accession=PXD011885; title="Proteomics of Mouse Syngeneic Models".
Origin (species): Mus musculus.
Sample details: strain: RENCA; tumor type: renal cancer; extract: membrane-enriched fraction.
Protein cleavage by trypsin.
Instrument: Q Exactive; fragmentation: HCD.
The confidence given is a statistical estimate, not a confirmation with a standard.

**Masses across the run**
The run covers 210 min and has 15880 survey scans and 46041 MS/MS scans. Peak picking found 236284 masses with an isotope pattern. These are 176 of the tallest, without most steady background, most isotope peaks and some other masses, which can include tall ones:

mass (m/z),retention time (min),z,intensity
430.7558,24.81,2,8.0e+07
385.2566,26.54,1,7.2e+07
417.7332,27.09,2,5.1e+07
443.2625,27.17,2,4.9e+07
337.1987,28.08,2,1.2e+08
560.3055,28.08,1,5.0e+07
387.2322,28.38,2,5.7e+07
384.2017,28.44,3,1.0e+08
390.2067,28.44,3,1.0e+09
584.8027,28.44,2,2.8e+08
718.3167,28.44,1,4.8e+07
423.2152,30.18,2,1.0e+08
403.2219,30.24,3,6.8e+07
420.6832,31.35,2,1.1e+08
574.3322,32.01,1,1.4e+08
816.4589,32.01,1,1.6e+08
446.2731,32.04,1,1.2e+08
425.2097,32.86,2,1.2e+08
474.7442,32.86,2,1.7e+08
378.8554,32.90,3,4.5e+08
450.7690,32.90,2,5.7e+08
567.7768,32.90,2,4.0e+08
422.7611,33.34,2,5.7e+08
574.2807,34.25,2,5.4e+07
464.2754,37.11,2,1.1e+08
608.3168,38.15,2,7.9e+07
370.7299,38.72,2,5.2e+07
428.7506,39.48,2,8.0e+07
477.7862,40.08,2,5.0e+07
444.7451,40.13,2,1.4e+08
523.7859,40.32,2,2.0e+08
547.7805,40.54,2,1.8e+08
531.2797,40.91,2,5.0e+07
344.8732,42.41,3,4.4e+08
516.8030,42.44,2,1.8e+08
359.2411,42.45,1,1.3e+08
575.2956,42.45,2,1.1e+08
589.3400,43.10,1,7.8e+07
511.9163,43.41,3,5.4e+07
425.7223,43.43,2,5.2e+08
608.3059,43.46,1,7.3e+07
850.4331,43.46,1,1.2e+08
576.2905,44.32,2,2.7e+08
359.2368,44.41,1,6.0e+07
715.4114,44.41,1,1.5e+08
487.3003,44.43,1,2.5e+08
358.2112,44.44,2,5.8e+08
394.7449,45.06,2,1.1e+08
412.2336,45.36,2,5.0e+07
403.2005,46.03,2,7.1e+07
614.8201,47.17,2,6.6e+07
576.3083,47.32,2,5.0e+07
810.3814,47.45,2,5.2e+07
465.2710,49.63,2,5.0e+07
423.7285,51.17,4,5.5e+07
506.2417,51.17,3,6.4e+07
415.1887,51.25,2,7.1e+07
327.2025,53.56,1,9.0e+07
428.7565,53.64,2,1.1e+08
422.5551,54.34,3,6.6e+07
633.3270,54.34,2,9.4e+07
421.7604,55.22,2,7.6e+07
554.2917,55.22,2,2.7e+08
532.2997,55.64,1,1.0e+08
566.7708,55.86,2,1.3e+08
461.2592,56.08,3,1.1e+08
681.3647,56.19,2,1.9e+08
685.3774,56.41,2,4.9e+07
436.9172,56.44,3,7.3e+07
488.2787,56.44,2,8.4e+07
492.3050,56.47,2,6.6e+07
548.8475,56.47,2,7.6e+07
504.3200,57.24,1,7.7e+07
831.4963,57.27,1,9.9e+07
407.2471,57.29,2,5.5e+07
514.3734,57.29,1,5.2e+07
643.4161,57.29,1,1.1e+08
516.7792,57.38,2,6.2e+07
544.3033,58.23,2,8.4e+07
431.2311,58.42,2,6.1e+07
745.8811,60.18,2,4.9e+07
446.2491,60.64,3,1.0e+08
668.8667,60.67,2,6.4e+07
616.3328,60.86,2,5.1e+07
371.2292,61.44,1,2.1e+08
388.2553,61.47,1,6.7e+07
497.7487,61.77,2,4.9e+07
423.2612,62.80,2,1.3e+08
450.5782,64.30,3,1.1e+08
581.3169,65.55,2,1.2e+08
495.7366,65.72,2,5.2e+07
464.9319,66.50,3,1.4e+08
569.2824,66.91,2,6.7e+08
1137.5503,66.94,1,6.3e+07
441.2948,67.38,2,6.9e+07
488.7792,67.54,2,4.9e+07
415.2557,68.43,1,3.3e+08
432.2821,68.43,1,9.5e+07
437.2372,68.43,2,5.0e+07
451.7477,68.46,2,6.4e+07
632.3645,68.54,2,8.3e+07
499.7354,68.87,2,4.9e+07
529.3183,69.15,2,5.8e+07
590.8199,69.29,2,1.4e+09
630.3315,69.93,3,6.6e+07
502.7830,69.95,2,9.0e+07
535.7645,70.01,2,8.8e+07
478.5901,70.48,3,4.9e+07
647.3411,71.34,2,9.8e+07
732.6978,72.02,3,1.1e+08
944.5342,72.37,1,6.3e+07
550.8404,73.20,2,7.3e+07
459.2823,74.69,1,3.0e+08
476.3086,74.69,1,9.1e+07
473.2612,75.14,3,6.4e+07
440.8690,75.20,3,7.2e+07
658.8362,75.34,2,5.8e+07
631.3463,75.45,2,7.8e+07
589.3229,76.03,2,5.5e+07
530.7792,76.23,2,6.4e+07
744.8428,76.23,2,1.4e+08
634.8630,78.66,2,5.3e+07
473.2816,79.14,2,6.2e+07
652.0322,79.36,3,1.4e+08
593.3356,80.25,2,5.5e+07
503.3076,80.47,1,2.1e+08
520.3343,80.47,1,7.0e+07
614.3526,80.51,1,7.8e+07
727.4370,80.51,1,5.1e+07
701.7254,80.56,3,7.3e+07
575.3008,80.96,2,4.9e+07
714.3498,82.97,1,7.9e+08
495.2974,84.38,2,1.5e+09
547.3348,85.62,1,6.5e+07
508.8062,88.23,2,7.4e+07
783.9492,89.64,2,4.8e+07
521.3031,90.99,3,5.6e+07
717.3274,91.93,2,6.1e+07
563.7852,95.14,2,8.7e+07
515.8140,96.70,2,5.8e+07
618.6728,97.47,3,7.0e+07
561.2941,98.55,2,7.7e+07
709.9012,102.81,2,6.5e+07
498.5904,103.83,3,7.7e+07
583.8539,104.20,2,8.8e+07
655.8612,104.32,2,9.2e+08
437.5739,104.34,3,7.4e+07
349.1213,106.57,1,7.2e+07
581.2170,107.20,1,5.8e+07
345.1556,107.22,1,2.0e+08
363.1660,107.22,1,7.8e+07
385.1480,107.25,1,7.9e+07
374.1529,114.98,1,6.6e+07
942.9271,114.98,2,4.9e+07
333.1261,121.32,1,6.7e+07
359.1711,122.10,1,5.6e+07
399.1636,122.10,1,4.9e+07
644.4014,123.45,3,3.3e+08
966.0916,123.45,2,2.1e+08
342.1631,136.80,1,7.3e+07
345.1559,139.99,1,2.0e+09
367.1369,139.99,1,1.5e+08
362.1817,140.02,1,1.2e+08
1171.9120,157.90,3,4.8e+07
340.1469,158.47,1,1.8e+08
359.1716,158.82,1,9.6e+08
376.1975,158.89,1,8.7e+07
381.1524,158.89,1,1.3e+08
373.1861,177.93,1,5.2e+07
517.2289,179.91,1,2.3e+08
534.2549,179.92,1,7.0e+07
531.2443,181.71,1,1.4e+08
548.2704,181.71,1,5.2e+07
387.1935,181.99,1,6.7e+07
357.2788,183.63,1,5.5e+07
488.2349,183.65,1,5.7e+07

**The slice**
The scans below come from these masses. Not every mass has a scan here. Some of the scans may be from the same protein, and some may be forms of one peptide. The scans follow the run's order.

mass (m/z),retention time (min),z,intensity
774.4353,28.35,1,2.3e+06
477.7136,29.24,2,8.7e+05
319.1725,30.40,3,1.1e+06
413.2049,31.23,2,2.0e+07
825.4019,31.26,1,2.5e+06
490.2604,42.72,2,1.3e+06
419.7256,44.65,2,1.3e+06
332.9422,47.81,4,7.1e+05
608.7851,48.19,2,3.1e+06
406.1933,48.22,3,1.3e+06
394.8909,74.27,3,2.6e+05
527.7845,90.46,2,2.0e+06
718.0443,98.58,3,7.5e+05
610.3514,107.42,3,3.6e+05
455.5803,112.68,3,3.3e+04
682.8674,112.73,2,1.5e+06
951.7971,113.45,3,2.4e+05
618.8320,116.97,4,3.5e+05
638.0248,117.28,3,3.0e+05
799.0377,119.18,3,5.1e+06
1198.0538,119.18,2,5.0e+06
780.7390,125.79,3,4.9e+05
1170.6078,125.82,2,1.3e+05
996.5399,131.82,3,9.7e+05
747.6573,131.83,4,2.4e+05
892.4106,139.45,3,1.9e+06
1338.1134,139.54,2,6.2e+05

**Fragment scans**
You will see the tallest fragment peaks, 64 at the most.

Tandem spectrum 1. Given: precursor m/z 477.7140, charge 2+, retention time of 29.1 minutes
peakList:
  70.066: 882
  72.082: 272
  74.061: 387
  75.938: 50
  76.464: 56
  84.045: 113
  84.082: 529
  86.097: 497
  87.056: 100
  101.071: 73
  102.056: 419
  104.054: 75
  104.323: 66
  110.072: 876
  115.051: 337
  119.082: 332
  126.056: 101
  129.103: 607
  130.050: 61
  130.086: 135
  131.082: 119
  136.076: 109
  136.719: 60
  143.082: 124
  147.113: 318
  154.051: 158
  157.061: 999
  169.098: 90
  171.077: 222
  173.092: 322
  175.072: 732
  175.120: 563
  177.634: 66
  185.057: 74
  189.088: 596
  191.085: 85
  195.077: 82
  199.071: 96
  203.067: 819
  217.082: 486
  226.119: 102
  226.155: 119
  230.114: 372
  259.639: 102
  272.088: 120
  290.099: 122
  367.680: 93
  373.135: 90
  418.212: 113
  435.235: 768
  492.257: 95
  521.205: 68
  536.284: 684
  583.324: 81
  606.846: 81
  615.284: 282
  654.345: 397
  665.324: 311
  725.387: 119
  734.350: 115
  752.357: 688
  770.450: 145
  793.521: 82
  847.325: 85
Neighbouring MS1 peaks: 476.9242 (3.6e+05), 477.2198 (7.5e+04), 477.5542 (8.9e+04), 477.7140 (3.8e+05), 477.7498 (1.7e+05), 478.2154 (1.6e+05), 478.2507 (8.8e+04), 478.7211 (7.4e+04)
Matched peaks:
70.066: P immonium
74.061: T immonium
84.045: E-18 immonium
102.056: E immonium
136.076: Y immonium
175.072: a2
175.120: y1
185.057: b2-18
203.067: b2
259.639: y4-18(2+)
272.088: b3-18
290.099: b3
367.680: y6-18(2+)
418.212: y3-17
435.235: y3
536.284: y4
665.324: y5
734.350: y6-18
752.357: y6
Possible identities:
1. SDSETPYR: 99%
From: Cytochrome c oxidase assembly protein COX18, mitochondrial (Cox18, Q8VC74)

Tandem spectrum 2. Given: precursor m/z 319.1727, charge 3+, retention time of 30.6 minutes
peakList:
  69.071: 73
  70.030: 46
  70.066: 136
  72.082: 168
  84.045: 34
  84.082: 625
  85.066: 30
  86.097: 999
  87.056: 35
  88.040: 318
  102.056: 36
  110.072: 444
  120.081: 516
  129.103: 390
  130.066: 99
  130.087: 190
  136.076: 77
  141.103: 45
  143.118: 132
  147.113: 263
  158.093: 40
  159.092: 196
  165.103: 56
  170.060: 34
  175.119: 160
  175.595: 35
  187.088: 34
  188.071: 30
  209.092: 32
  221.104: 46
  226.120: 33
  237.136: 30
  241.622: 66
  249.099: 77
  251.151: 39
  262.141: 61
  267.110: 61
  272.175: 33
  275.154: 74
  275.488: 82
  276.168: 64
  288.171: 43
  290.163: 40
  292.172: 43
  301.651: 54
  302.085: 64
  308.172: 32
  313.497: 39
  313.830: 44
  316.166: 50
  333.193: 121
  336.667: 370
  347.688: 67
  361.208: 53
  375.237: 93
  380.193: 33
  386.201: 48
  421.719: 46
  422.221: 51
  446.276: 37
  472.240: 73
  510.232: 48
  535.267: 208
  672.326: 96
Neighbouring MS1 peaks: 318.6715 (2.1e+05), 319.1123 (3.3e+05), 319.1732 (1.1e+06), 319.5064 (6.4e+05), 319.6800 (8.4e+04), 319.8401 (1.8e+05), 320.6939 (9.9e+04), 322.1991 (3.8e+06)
Matched peaks:
84.045: E-18 immonium
84.082: K-17 immonium
86.097: L/I immonium
88.040: a1
102.056: E immonium
110.072: H immonium
129.103: y1-18
130.087: y1-17
147.113: y1
159.092: W immonium
187.088: b3(2+)
226.120: b2-18
292.172: y4(2+)
313.497: precursor-17(3+)
313.830: precursor-17(3+)+i
316.166: y2-17
333.193: y2
347.688: y5-18(2+)
380.193: int(EHL)
446.276: y3
510.232: b4
Possible identities:
1. DKEHLWK: 98%
From: NADPH--cytochrome P450 reductase (Por, P37040)

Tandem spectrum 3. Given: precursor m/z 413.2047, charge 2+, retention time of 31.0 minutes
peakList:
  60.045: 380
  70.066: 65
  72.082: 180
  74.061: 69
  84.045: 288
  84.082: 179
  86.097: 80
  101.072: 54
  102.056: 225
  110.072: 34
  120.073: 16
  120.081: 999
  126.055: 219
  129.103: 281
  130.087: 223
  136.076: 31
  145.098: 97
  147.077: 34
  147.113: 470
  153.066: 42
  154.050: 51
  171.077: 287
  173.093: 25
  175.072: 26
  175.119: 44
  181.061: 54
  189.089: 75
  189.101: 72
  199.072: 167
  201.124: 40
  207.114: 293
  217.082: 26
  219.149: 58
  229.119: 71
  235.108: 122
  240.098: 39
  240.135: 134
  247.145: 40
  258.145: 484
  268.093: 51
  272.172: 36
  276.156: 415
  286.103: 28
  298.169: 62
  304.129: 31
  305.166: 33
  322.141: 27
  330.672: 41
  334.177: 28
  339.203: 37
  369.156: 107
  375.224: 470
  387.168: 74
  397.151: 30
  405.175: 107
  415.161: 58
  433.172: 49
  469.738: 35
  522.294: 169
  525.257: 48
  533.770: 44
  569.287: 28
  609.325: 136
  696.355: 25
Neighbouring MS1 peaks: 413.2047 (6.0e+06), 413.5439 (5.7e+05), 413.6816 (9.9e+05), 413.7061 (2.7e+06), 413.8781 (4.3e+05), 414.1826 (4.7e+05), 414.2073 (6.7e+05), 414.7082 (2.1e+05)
Matched peaks:
60.045: S immonium
72.082: V immonium
84.045: E-18 immonium
84.082: K-17 immonium
102.056: a1
120.081: F immonium
129.103: y1-18
130.087: y1-17
147.077: int(SS-28)
147.113: y1
175.072: int(SS)
189.089: a2
199.072: b2-18
201.124: int(VE-28)
207.114: int(SF-28)
217.082: b2
219.149: int(FV-28)
229.119: int(VE)
235.108: int(SF)
247.145: int(FV)
258.145: y2-18
276.156: y2
286.103: b3-18
304.129: int(SSF-18)
305.166: y5(2+)
322.141: int(SSF)
334.177: int(SFV)
375.224: y3
433.172: b4-18
522.294: y4
609.325: y5
696.355: y6
Possible identities:
1. ESSFVEK: 99%
From: NADPH--cytochrome P450 reductase (Por, P37040)

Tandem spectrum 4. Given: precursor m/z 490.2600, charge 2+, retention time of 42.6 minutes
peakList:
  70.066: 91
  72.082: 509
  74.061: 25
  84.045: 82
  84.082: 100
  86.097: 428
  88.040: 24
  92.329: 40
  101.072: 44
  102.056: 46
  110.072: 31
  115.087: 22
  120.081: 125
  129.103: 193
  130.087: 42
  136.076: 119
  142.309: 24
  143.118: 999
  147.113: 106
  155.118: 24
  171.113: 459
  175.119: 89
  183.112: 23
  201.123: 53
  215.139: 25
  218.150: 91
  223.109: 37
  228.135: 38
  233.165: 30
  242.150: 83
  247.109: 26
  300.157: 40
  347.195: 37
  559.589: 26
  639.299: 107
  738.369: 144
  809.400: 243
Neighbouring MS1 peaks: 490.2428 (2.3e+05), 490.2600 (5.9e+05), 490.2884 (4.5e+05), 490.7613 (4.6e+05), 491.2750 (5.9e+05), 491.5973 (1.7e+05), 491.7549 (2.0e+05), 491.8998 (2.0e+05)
Matched peaks:
72.082: V immonium
84.045: E-18 immonium
84.082: K-17 immonium
102.056: E immonium
129.103: y1-18
130.087: y1-17
136.076: Y immonium
143.118: a2
147.113: y1
171.113: b2
201.123: y2-17
218.150: y2
242.150: b3
300.157: int(AVE)
347.195: y3
639.299: y5
738.369: y6
809.400: y7
Possible identities:
1. AVAVEYEAK: 99%
From: NADPH--cytochrome P450 reductase (Por, P37040)

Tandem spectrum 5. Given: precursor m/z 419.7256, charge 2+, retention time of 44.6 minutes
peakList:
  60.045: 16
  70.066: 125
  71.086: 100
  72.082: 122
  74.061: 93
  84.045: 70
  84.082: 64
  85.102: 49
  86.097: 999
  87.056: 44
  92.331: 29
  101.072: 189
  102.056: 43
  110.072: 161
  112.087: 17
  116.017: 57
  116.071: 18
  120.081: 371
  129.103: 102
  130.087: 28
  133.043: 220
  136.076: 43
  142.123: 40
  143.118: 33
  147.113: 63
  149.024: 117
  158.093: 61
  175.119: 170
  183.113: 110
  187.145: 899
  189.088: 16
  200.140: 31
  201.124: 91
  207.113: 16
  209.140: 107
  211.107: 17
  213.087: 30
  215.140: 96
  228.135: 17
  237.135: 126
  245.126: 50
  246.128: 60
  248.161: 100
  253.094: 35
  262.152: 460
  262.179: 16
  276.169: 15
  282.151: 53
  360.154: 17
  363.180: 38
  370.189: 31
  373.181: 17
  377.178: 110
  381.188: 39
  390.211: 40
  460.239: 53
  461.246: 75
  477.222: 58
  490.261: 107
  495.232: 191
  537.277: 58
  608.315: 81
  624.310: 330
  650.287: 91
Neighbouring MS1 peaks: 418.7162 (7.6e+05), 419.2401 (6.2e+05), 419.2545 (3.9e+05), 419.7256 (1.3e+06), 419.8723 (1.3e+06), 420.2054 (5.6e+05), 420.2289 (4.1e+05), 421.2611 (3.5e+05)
Matched peaks:
60.045: S immonium
74.061: a1
84.045: Q-17 immonium
86.097: L/I immonium
101.072: Q immonium
112.087: R-17 immonium
120.081: F immonium
158.093: y1-17
175.119: y1
183.113: int(IS-18)
187.145: a2
201.124: int(IS)
215.140: b2
245.126: y2-17
262.152: y2
373.181: y3-17
390.211: y3
537.277: y4
624.310: y5
Possible identities:
1. TISFQSR: 99%
From: Acyl-coenzyme A thioesterase 9, mitochondrial (Acot9, Q9R0X4) (or a close relative)
Probably co-isolated: HVGSNLC(+57.02)LDSR, 3+, precursor 419.87. Ions: b2 237.135, y3 377.178, b4 381.188, y4 490.261, b5 495.232, b6 608.315

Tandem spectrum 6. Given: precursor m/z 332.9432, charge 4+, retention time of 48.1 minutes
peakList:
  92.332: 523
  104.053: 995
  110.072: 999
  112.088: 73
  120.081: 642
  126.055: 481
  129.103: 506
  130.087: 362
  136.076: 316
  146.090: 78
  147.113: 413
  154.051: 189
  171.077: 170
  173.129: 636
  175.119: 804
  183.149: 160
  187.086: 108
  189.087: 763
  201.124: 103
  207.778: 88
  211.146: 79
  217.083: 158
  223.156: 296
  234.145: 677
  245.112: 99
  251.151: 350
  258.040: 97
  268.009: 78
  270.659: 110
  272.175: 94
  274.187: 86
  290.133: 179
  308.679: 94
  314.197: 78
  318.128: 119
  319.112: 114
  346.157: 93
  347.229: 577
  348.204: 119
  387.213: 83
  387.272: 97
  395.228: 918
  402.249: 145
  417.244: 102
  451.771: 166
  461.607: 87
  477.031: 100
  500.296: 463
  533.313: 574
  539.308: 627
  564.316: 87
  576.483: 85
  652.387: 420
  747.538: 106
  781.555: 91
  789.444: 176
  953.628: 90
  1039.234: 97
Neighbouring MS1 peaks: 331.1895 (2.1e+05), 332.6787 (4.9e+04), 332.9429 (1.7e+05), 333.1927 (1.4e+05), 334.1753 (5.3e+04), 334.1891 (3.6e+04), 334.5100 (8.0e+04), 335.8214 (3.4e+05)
Matched peaks:
110.072: H immonium
112.088: R-17 immonium
173.129: a2
175.119: y1
201.124: b2
274.187: y2
348.204: int(PLH)
395.228: y6(2+)
402.249: y3
451.771: y7(2+)
500.296: y8(2+)
539.308: y4
652.387: y5
789.444: y6
Possible identities:
1. ISEPLHIHQVR: 99%
From: Acyl-coenzyme A thioesterase 9, mitochondrial (Acot9, Q9R0X4)

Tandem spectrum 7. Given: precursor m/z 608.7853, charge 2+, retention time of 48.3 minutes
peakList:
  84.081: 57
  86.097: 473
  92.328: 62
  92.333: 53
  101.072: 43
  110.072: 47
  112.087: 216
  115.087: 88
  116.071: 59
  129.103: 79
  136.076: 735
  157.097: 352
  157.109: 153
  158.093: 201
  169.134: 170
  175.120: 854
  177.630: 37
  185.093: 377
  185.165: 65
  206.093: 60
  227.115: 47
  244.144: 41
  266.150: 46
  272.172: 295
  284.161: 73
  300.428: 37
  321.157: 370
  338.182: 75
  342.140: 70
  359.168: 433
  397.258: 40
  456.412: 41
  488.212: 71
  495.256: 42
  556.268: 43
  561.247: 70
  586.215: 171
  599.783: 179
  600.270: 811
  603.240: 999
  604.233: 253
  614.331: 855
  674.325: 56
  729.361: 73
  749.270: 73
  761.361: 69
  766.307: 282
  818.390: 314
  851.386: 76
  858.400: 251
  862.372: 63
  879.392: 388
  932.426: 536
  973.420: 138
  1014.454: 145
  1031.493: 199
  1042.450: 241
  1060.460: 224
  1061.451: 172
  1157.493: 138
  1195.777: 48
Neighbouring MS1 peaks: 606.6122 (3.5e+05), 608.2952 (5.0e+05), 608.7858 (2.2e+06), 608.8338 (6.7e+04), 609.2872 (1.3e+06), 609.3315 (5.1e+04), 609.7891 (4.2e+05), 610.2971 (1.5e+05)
Matched peaks:
86.097: L/I immonium
112.087: R-17 immonium
136.076: Y immonium
157.109: y1-18
158.093: y1-17
175.120: y1
227.115: b2-17
244.144: b2
321.157: y2-17
338.182: y2
342.140: b3-17
359.168: b3
488.212: b4
586.215: b5-17
599.783: precursor-18(2+)
600.270: precursor-17(2+)
603.240: b5
614.331: y4
729.361: y5
749.270: b6-17
766.307: b6
858.400: y6
862.372: b7-17
879.392: b7
973.420: y7
1014.454: a8
1042.450: b8
1060.460: y8
Possible identities:
1. RSDEDYLYR: 99%
From: NADPH--cytochrome P450 reductase (Por, P37040)

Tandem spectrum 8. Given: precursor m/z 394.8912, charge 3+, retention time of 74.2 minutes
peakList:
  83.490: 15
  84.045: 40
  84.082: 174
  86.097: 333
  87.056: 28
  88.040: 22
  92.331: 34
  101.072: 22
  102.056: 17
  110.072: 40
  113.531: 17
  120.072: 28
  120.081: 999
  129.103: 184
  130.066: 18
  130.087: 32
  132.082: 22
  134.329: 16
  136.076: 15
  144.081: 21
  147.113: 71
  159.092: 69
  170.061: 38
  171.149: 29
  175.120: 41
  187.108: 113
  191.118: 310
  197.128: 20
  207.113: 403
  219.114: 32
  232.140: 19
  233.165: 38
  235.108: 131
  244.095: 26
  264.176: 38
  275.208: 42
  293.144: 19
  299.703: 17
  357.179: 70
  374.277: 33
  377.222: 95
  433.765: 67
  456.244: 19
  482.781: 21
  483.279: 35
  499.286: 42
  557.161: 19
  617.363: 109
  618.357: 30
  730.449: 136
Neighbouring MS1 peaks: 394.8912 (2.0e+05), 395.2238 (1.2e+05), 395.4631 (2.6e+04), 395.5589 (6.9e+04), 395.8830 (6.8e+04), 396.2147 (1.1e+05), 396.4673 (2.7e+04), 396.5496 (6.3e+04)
Matched peaks:
84.045: E-18 immonium
84.082: K-17 immonium
86.097: L/I immonium
87.056: N immonium
102.056: E immonium
120.081: F immonium
129.103: y1-18
130.087: y1-17
147.113: y1
191.118: a2
207.113: int(FS-28)
219.114: b2
235.108: int(FS)
244.095: int(NE)
275.208: y2
357.179: int(LNE)
374.277: y3
456.244: int(LNEV)
482.781: y8(2+)
617.363: y5
730.449: y6
Possible identities:
1. AFSFLNEVKK: 99%
From: Vesicle-associated membrane protein 7 (Vamp7, P70280)

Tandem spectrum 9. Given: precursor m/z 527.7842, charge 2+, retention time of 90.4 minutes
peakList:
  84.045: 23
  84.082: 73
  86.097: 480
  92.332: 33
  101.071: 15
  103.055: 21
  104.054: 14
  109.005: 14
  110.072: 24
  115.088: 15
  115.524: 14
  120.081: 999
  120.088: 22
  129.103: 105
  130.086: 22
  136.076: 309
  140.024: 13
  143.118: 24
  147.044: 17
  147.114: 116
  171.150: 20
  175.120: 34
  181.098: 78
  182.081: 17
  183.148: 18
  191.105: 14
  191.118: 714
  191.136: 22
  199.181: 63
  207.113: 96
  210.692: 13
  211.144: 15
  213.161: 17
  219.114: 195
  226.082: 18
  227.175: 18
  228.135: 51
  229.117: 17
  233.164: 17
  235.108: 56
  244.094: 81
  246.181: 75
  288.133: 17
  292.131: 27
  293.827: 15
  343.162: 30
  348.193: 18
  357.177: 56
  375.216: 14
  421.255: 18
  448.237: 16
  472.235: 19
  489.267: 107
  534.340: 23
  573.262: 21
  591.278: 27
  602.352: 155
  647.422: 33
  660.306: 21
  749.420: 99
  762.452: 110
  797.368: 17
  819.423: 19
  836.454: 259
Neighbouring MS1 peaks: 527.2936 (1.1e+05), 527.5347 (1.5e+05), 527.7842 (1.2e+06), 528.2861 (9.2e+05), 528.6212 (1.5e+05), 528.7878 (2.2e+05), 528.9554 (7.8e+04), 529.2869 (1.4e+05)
Relative to scan 8, this peptide measures about 128.10 Da lighter. Recurring here: that scan's b2 and y1. Moved by the same mass: that scan's y3 to 246.181 (y2 here), y5 to 489.267 (y4 here), y6 to 602.352 (y5 here).
Matched peaks:
84.045: E-18 immonium
84.082: K-17 immonium
86.097: L/I immonium
120.081: F immonium
129.103: y1-18
130.086: y1-17
147.114: y1
191.118: a2
207.113: int(FS-28)
219.114: b2
226.082: int(NE-18)
228.135: int(LN)
229.117: int(EV)
235.108: int(FS)
244.094: int(NE)
246.181: y2
288.133: b3-18
343.162: int(NEV)
348.193: int(SFL)
357.177: int(LNE)
375.216: y6(2+)
472.235: y4-17
489.267: y4
602.352: y5
749.420: y6
819.423: y7-17
836.454: y7
Possible identities:
1. AFSFLNEVK: 99%
From: Vesicle-associated membrane protein 7 (Vamp7, P70280)

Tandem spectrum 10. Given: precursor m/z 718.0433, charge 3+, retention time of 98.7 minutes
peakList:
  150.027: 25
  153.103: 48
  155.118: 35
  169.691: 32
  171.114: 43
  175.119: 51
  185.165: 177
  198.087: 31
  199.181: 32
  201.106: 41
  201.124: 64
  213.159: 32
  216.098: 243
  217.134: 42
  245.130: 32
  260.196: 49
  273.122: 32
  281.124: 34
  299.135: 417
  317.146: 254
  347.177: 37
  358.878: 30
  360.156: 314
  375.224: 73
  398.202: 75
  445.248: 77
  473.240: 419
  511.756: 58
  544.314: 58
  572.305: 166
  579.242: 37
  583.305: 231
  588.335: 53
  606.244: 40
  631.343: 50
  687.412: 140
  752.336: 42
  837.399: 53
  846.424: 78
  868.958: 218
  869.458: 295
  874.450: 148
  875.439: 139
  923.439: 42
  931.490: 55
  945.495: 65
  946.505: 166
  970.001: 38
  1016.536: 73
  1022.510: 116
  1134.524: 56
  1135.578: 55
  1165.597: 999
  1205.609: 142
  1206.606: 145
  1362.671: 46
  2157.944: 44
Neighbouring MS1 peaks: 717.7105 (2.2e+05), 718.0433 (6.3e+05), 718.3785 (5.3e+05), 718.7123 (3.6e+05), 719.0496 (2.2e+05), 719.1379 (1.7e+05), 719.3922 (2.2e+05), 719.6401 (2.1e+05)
Matched peaks:
171.114: int(VA)
175.119: y1
185.165: int(LV-28)
198.087: b2-18
201.124: int(TV)
213.159: int(LV)
216.098: b2
217.134: int(PF-28)
245.130: int(PF)
299.135: b3-18
317.146: b3
360.156: int(PFD)
398.202: b4-18
445.248: int(TVPF)
473.240: int(PFDL)
572.305: int(PFDLV)
583.305: y11(2+)
687.412: y7
868.958: y16(2+)
869.458: y16(2+)+i
931.490: y9
1165.597: y11
Possible identities:
1. TNTVPFDLVPHEDGVAVSVR: 90%
From: Mitochondrial ubiquitin ligase activator of NFKB 1 (Mul1, Q8VCM5)

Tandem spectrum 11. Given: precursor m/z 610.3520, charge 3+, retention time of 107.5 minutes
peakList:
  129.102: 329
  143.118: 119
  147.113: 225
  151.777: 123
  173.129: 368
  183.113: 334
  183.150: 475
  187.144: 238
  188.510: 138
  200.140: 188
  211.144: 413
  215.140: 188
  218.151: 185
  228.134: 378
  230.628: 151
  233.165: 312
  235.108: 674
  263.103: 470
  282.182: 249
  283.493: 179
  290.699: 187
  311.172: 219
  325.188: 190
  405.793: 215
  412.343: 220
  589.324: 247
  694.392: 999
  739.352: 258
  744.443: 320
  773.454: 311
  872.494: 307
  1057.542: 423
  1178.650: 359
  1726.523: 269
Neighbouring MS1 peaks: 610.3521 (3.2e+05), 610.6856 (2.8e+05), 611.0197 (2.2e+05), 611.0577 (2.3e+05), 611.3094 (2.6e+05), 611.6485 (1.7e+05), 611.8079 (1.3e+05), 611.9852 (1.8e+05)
Matched peaks:
129.102: y1-18
147.113: y1
200.140: a3
218.151: y2
228.134: b3
282.182: int(PLA)
311.172: b4-18
589.324: y10(2+)
694.392: y12(2+)
744.443: y6
872.494: y7
Possible identities:
1. GAVTLPLAAYQHYILAK: 90%
From: Cytochrome c oxidase assembly protein COX18, mitochondrial (Cox18, Q8VC74)

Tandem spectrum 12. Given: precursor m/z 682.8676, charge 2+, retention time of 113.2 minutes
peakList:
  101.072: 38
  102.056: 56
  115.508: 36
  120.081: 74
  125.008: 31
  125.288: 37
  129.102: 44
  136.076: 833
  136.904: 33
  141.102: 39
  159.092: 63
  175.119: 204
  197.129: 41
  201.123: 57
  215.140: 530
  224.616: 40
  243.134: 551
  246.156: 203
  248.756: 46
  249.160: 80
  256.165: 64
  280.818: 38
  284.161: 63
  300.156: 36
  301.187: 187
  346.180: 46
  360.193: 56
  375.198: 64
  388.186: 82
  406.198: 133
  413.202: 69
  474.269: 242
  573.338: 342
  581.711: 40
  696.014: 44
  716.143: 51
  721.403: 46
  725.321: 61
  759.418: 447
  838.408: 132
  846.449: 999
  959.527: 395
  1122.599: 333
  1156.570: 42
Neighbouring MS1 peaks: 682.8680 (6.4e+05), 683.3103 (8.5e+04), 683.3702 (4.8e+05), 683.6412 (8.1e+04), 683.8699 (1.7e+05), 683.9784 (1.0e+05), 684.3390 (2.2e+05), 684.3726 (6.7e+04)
Matched peaks:
102.056: a1
136.076: Y immonium
159.092: W immonium
175.119: y1
201.123: int(LS)
215.140: a2
243.134: b2
246.156: y2
300.156: int(VEA)
375.198: y3
388.186: b3-18
406.198: b3
474.269: y4
573.338: y5
759.418: y6
846.449: y7
959.527: y8
1122.599: y9
Possible identities:
1. ELYLSWVVEAR: 99%
From: NADPH--cytochrome P450 reductase (Por, P37040)

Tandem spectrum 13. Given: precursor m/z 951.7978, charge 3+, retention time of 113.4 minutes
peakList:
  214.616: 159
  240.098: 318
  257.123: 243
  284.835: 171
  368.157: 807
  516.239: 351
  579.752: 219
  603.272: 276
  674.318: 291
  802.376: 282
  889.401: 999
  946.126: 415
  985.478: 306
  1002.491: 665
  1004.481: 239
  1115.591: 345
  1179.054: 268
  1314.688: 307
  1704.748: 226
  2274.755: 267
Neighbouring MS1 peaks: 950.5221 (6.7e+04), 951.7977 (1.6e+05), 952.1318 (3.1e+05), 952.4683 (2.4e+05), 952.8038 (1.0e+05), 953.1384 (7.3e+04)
Matched peaks:
240.098: b2-17
257.123: b2
368.157: b3-17
516.239: y4
603.272: y5
674.318: y6
802.376: y7
889.401: y8
946.126: precursor-17(3+)
985.478: y17(2+)
1002.491: y9
1115.591: y10
1314.688: y12
Possible identities:
1. QQQLQEEFLEHEAQLLSQASPEDR: 90%
From: Mitochondrial ubiquitin ligase activator of NFKB 1 (Mul1, Q8VCM5)

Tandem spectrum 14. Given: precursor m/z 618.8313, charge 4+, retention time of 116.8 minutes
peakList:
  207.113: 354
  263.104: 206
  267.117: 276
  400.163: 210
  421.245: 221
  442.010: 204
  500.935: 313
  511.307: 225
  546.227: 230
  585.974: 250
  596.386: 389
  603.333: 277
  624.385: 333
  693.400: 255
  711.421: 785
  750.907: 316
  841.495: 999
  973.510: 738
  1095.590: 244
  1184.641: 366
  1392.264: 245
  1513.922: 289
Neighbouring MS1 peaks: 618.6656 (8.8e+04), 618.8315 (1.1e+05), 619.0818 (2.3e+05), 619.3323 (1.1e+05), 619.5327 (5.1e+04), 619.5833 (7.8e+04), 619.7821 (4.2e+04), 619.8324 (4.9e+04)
Matched peaks:
263.104: int(FD)
421.245: y7(2+)
511.307: b5
596.386: a6
624.385: b6
693.400: b7-18
711.421: b7
841.495: y7
973.510: b9
1184.641: y10
Possible identities:
1. GSRPLLSFDPAFDDLPHYALLK: 90%
From: Ribosome biogenesis protein BRX1 homolog (Brix1, Q9DCA5)

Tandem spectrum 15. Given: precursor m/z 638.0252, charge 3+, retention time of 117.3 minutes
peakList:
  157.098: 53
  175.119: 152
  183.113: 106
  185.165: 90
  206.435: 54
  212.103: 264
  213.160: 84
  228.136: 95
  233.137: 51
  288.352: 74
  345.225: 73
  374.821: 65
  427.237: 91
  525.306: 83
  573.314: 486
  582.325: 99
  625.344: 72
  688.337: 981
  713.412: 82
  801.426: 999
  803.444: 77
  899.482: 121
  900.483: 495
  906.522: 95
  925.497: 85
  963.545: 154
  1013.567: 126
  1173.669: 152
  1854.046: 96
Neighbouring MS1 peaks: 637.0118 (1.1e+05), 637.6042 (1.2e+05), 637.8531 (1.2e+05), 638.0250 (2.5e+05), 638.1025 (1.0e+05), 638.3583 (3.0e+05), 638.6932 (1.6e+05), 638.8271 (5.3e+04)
Matched peaks:
157.098: b2
175.119: y1
185.165: int(LV-28)
213.160: int(LV)
228.136: b3
345.225: y3
525.306: b6-18
573.314: y5
582.325: b7-18
688.337: y6
713.412: b8
801.426: y7
899.482: b10
900.483: y8
1013.567: y9
Possible identities:
1. VGATLTGIGELVLDNNAVR: 99%
From: Mitochondrial ubiquitin ligase activator of NFKB 1 (Mul1, Q8VCM5)

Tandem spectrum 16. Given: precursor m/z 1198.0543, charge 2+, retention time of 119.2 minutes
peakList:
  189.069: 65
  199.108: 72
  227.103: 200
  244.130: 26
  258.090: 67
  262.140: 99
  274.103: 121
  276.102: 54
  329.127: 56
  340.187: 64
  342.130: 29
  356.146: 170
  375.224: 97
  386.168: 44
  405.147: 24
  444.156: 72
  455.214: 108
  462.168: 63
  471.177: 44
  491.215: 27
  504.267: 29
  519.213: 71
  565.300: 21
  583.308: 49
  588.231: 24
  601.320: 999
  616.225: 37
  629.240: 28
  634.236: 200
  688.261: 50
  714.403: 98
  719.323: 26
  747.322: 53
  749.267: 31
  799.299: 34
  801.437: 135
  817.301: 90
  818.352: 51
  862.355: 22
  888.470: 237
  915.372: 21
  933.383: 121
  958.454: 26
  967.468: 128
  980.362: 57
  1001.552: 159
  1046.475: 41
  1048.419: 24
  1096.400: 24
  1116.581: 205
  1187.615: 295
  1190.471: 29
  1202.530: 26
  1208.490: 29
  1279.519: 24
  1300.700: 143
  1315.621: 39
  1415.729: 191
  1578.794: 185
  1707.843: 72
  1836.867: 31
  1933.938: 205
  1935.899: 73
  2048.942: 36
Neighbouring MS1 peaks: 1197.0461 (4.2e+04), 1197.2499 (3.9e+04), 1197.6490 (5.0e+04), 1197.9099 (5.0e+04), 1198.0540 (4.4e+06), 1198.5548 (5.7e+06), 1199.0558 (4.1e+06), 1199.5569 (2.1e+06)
Matched peaks:
189.069: b2
199.108: int(PE-28)
227.103: int(PE)
244.130: y2-18
258.090: b3-18
262.140: y2
274.103: int(SAD)
276.102: b3
329.127: b4-18
340.187: int(LPE)
342.130: int(DPE)
356.146: int(PEE)
375.224: y3
405.147: int(MSAD)
444.156: b5-18
455.214: int(PEID)
462.168: b5
504.267: y4
519.213: int(PEEY)
583.308: y5-18
601.320: y5
634.236: int(PEEYD)
688.261: b7
714.403: y6
747.322: int(PEEYDL)
799.299: b8-18
801.437: y7
817.301: b8
888.470: y8
967.468: y17(2+)
980.362: b9
1001.552: y9
1116.581: y10
1187.615: y11
1190.471: b11-18
1208.490: b11
1279.519: b12
1300.700: y12
1415.729: y13
1578.794: y14
1707.843: y15
1836.867: y16
1933.938: y17
2048.942: y18
Possible identities:
1. GMSADPEEYDLADLSSLPEIDK: 99%
From: NADPH--cytochrome P450 reductase (Por, P37040)

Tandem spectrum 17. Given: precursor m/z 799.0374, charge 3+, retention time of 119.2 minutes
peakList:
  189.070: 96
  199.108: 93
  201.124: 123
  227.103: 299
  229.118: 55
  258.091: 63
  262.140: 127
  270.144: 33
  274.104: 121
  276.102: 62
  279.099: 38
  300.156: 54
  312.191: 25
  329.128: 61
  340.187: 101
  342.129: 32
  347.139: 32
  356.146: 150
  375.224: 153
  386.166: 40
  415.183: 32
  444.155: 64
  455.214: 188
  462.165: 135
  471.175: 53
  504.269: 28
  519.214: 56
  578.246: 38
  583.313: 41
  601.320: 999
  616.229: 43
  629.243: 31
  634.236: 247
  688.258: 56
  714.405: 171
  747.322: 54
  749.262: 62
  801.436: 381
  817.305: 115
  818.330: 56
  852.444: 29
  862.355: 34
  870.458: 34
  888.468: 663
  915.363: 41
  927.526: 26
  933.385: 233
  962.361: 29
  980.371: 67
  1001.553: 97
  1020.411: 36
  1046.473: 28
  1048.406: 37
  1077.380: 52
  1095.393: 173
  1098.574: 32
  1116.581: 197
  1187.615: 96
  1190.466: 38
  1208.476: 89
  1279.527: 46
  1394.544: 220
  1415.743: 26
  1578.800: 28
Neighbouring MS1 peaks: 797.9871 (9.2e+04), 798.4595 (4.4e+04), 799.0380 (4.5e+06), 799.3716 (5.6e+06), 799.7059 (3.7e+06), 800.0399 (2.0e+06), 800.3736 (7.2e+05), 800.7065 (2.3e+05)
The same neutral mass as scan 16, at another charge and at about the same time. Recurring here: scan 16's y5, y6, y7, y8, y9, y10, y11 and y14.
Matched peaks:
189.070: b2
199.108: int(PE-28)
201.124: int(LS)
227.103: int(PE)
229.118: int(DL)
258.091: b3-18
262.140: y2
274.104: int(SAD)
276.102: b3
279.099: int(YD)
300.156: int(DLA)
329.128: b4-18
340.187: int(LPE)
342.129: int(DPE)
347.139: b4
356.146: int(PEE)
375.224: y3
415.183: int(DLAD)
444.155: b5-18
455.214: int(PEID)
462.165: b5
471.175: int(DPEE)
504.269: y4
583.313: y5-18
601.320: y5
634.236: int(PEEYD)
688.258: b7
714.405: y6
747.322: int(PEEYDL)
801.436: y7
817.305: b8
870.458: y8-18
888.468: y8
962.361: b9-18
980.371: b9
1001.553: y9
1077.380: b10-18
1095.393: b10
1098.574: y10-18
1116.581: y10
1187.615: y11
1190.466: b11-18
1208.476: b11
1279.527: b12
1394.544: b13
1578.800: y14
Possible identities:
1. GMSADPEEYDLADLSSLPEIDK: 99%
From: NADPH--cytochrome P450 reductase (Por, P37040)

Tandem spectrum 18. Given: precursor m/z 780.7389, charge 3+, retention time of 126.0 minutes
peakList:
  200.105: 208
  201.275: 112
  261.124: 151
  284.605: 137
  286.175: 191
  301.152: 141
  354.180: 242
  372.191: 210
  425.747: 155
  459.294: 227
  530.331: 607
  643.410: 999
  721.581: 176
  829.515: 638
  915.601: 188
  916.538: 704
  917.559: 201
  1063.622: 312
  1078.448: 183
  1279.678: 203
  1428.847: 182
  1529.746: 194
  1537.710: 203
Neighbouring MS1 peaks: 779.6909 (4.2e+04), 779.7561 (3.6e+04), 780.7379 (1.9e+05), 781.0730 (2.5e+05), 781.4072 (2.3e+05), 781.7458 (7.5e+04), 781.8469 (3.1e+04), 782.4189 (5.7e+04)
Matched peaks:
200.105: b2
261.124: int(PY)
286.175: int(TAL)
301.152: b3
354.180: b4-18
372.191: b4
459.294: y4
530.331: y5
643.410: y6
829.515: y8
916.538: y9
1063.622: y10
1279.678: y12
Possible identities:
1. AQTALPYAMNSEFSSVLAAQLK: 90%
From: Vesicle-associated membrane protein 7 (Vamp7, P70280)

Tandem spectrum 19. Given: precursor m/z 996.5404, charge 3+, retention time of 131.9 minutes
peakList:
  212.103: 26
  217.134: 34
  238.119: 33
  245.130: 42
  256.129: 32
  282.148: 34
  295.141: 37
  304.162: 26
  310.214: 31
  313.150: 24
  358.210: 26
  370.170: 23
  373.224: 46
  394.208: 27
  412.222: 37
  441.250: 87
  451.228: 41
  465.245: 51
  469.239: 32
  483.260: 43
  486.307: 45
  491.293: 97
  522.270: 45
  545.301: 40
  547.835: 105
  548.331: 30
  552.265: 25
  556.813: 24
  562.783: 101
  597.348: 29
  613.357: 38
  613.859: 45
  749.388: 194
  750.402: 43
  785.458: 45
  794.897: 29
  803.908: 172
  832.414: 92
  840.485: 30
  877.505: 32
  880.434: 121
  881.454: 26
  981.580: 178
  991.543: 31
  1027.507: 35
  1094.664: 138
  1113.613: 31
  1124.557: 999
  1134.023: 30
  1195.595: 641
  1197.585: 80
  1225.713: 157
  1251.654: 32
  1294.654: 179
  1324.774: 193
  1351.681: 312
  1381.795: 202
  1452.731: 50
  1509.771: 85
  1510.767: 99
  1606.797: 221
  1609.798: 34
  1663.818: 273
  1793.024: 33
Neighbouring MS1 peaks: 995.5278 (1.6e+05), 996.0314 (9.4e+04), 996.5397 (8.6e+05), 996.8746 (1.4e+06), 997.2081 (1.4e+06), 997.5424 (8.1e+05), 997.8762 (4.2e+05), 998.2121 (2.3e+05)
Matched peaks:
212.103: int(GPG)
217.134: int(PF-28)
238.119: int(PGT-18)
245.130: int(PF)
256.129: int(PGT)
304.162: y2
310.214: int(PVI)
313.150: int(GPGT)
358.210: b3
373.224: int(PFK)
412.222: int(PGTGV)
483.260: int(PGTGVA)
486.307: b4
491.293: b9(2+)
545.301: y4
547.835: b10(2+)
562.783: y9(2+)
597.348: int(PVIMVG)
613.357: b11(2+)
613.859: b11(2+)+i
749.388: y6
785.458: b7
794.897: y15-18(2+)
803.908: y15(2+)
832.414: y16(2+)
880.434: y7
981.580: b9
1027.507: y8
1094.664: b10
1124.557: y9
1195.595: y10
1225.713: b11
1251.654: y24(2+)
1294.654: y11
1324.774: b12
1351.681: y12
1381.795: b13
1452.731: y13
1509.771: y14
1510.767: y14+i
1606.797: y15
1663.818: y16
1793.024: b18
Possible identities:
1. LPFKPTTPVIMVGPGTGVAPFMGFIQER: 99%
From: NADPH--cytochrome P450 reductase (Por, P37040)

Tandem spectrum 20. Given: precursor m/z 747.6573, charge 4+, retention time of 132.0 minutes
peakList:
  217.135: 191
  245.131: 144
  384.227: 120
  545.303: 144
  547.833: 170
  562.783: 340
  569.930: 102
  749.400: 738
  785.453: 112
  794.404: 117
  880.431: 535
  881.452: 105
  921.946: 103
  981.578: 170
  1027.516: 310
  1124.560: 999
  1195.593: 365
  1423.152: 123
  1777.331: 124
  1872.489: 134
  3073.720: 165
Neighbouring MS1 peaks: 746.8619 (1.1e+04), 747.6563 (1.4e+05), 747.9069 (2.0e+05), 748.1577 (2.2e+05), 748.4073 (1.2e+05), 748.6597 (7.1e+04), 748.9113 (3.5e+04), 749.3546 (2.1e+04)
Same neutral mass as scan 19, in a different charge state and at about the same time. Shared peaks include that scan's b10(2+), y4, y6, y7, y8, y9, y9(2+) and y10.
Matched peaks:
217.135: int(PF-28)
245.131: int(PF)
384.227: b7-18(2+)
545.303: y4
547.833: b10(2+)
562.783: y9(2+)
749.400: y6
785.453: b7
880.431: y7
981.578: b9
1027.516: y8
1124.560: y9
1195.593: y10
Possible identities:
1. LPFKPTTPVIMVGPGTGVAPFMGFIQER: 90%
From: NADPH--cytochrome P450 reductase (Por, P37040)

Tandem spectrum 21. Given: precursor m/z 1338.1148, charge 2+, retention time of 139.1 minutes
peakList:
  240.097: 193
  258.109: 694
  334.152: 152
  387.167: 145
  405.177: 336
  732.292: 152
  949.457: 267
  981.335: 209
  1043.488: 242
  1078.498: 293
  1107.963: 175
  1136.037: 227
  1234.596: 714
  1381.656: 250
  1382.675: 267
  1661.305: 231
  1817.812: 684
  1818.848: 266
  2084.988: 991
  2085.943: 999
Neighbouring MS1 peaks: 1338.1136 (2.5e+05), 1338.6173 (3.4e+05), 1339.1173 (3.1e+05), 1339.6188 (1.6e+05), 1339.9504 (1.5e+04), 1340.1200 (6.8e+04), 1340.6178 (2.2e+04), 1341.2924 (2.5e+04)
Matched peaks:
240.097: b2-18
258.109: b2
387.167: b3-18
405.177: b3
949.457: y9
1078.498: y10
1136.037: y20(2+)
1234.596: y12
1381.656: y13
1817.812: y16
2084.988: y19
Possible identities:
1. EQFWPAVC(+57.02)EFFGVEATGEESSIR: 90%
From: NADPH--cytochrome P450 reductase (Por, P37040)

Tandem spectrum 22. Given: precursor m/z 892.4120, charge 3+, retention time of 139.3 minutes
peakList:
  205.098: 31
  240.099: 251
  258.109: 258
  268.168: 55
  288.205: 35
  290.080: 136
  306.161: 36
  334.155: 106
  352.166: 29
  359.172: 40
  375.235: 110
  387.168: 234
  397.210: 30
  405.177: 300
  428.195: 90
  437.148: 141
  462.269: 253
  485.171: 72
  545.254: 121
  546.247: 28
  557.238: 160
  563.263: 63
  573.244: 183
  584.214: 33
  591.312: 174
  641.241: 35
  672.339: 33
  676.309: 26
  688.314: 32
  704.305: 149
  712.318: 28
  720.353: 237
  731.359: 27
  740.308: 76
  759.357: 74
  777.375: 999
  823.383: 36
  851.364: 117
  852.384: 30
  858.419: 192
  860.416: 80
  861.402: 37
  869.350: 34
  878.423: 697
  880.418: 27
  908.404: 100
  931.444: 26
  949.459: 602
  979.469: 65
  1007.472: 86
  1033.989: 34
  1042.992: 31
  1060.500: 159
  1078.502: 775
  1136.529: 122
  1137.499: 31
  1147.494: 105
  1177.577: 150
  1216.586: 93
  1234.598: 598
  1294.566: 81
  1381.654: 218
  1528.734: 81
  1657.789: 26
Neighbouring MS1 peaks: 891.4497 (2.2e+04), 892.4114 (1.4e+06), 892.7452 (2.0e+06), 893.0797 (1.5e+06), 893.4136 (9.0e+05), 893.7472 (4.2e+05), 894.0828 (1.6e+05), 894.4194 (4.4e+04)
The same neutral mass as scan 21, at another charge and at about the same time. Recurring here: scan 21's b2, b3, y9, y10, y12 and y13.
Matched peaks:
205.098: int(FG)
240.099: b2-18
258.109: b2
268.168: int(PAV)
288.205: y2
290.080: int(C(+57.02)E)
306.161: int(FW-28)
334.155: int(FW)
352.166: y6-17(2+)
375.235: y3
387.168: b3-18
405.177: b3
428.195: int(PAVC(+57.02))
437.148: int(C(+57.02)EF)
462.269: y4
557.238: int(PAVC(+57.02)E)
573.244: b4-18
591.312: y5
688.314: b5
704.305: int(PAVC(+57.02)EF)
720.353: y6
731.359: a6
759.357: b6
777.375: y7
858.419: b7
860.416: y8-18
861.402: y8-17
878.423: y8
931.444: y9-18
949.459: y9
1033.989: y19-18(2+)
1042.992: y19(2+)
1060.500: y10-18
1078.502: y10
1147.494: b9
1177.577: y11
1216.586: y12-18
1234.598: y12
1294.566: b10
1381.654: y13
1528.734: y14
1657.789: y15
Possible identities:
1. EQFWPAVC(+57.02)EFFGVEATGEESSIR: 99%
From: NADPH--cytochrome P450 reductase (Por, P37040)

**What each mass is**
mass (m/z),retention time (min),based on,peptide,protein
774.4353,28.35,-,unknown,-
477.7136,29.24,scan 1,SDSETPYR,Cox18
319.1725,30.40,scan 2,DKEHLWK,Por
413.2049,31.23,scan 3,ESSFVEK,Por
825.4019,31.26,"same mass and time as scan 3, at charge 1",ESSFVEK,Por
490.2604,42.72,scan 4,AVAVEYEAK,Por
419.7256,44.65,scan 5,TISFQSR,Acot9 (or a close relative)
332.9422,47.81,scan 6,ISEPLHIHQVR,Acot9
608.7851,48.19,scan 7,RSDEDYLYR,Por
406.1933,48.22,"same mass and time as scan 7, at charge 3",RSDEDYLYR,Por
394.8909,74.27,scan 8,AFSFLNEVKK,Vamp7
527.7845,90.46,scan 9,AFSFLNEVK,Vamp7
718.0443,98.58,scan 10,TNTVPFDLVPHEDGVAVSVR,Mul1
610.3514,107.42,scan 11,GAVTLPLAAYQHYILAK,Cox18
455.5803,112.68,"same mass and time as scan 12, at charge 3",ELYLSWVVEAR,Por
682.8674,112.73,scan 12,ELYLSWVVEAR,Por
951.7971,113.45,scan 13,QQQLQEEFLEHEAQLLSQASPEDR,Mul1
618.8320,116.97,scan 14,GSRPLLSFDPAFDDLPHYALLK,Brix1
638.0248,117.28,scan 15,VGATLTGIGELVLDNNAVR,Mul1
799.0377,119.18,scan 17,GMSADPEEYDLADLSSLPEIDK,Por
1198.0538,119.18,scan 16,GMSADPEEYDLADLSSLPEIDK,Por
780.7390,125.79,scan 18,AQTALPYAMNSEFSSVLAAQLK,Vamp7
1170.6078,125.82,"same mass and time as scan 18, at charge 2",AQTALPYAMNSEFSSVLAAQLK,Vamp7
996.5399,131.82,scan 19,LPFKPTTPVIMVGPGTGVAPFMGFIQER,Por
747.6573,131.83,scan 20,LPFKPTTPVIMVGPGTGVAPFMGFIQER,Por
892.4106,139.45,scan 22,EQFWPAVC(+57.02)EFFGVEATGEESSIR,Por
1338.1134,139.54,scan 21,EQFWPAVC(+57.02)EFFGVEATGEESSIR,Por

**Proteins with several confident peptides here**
- Scans 1 and 11: 2 peptides of Cytochrome c oxidase assembly protein COX18, mitochondrial (Cox18, Q8VC74). These scans cover residues 92-108 and 309-316 of its 331 residues.
- Scans 2, 3, 4, 7, 12, 16, 17, 19, 20, 21 and 22: 8 peptides of NADPH--cytochrome P450 reductase (Por, P37040). These scans cover residues 66-72, 109-130, 221-243, 414-424, 473-481, 520-547, 568-576 and 612-618 of its 678 residues.
- Scans 5 and 6: 2 peptides of Acyl-coenzyme A thioesterase 9, mitochondrial (Acot9, Q9R0X4). These scans cover residues 30-40 and 273-279 of its 439 residues. 1 of the peptides could also come from a close relative.
- Scans 8, 9 and 18: 3 peptides of Vesicle-associated membrane protein 7 (Vamp7, P70280). These scans cover residues 75-84 and 94-115 of its 220 residues.
- Scans 10, 13 and 15: 3 peptides of Mitochondrial ubiquitin ligase activator of NFKB 1 (Mul1, Q8VCM5). These scans cover residues 121-140, 191-209 and 272-295 of its 352 residues.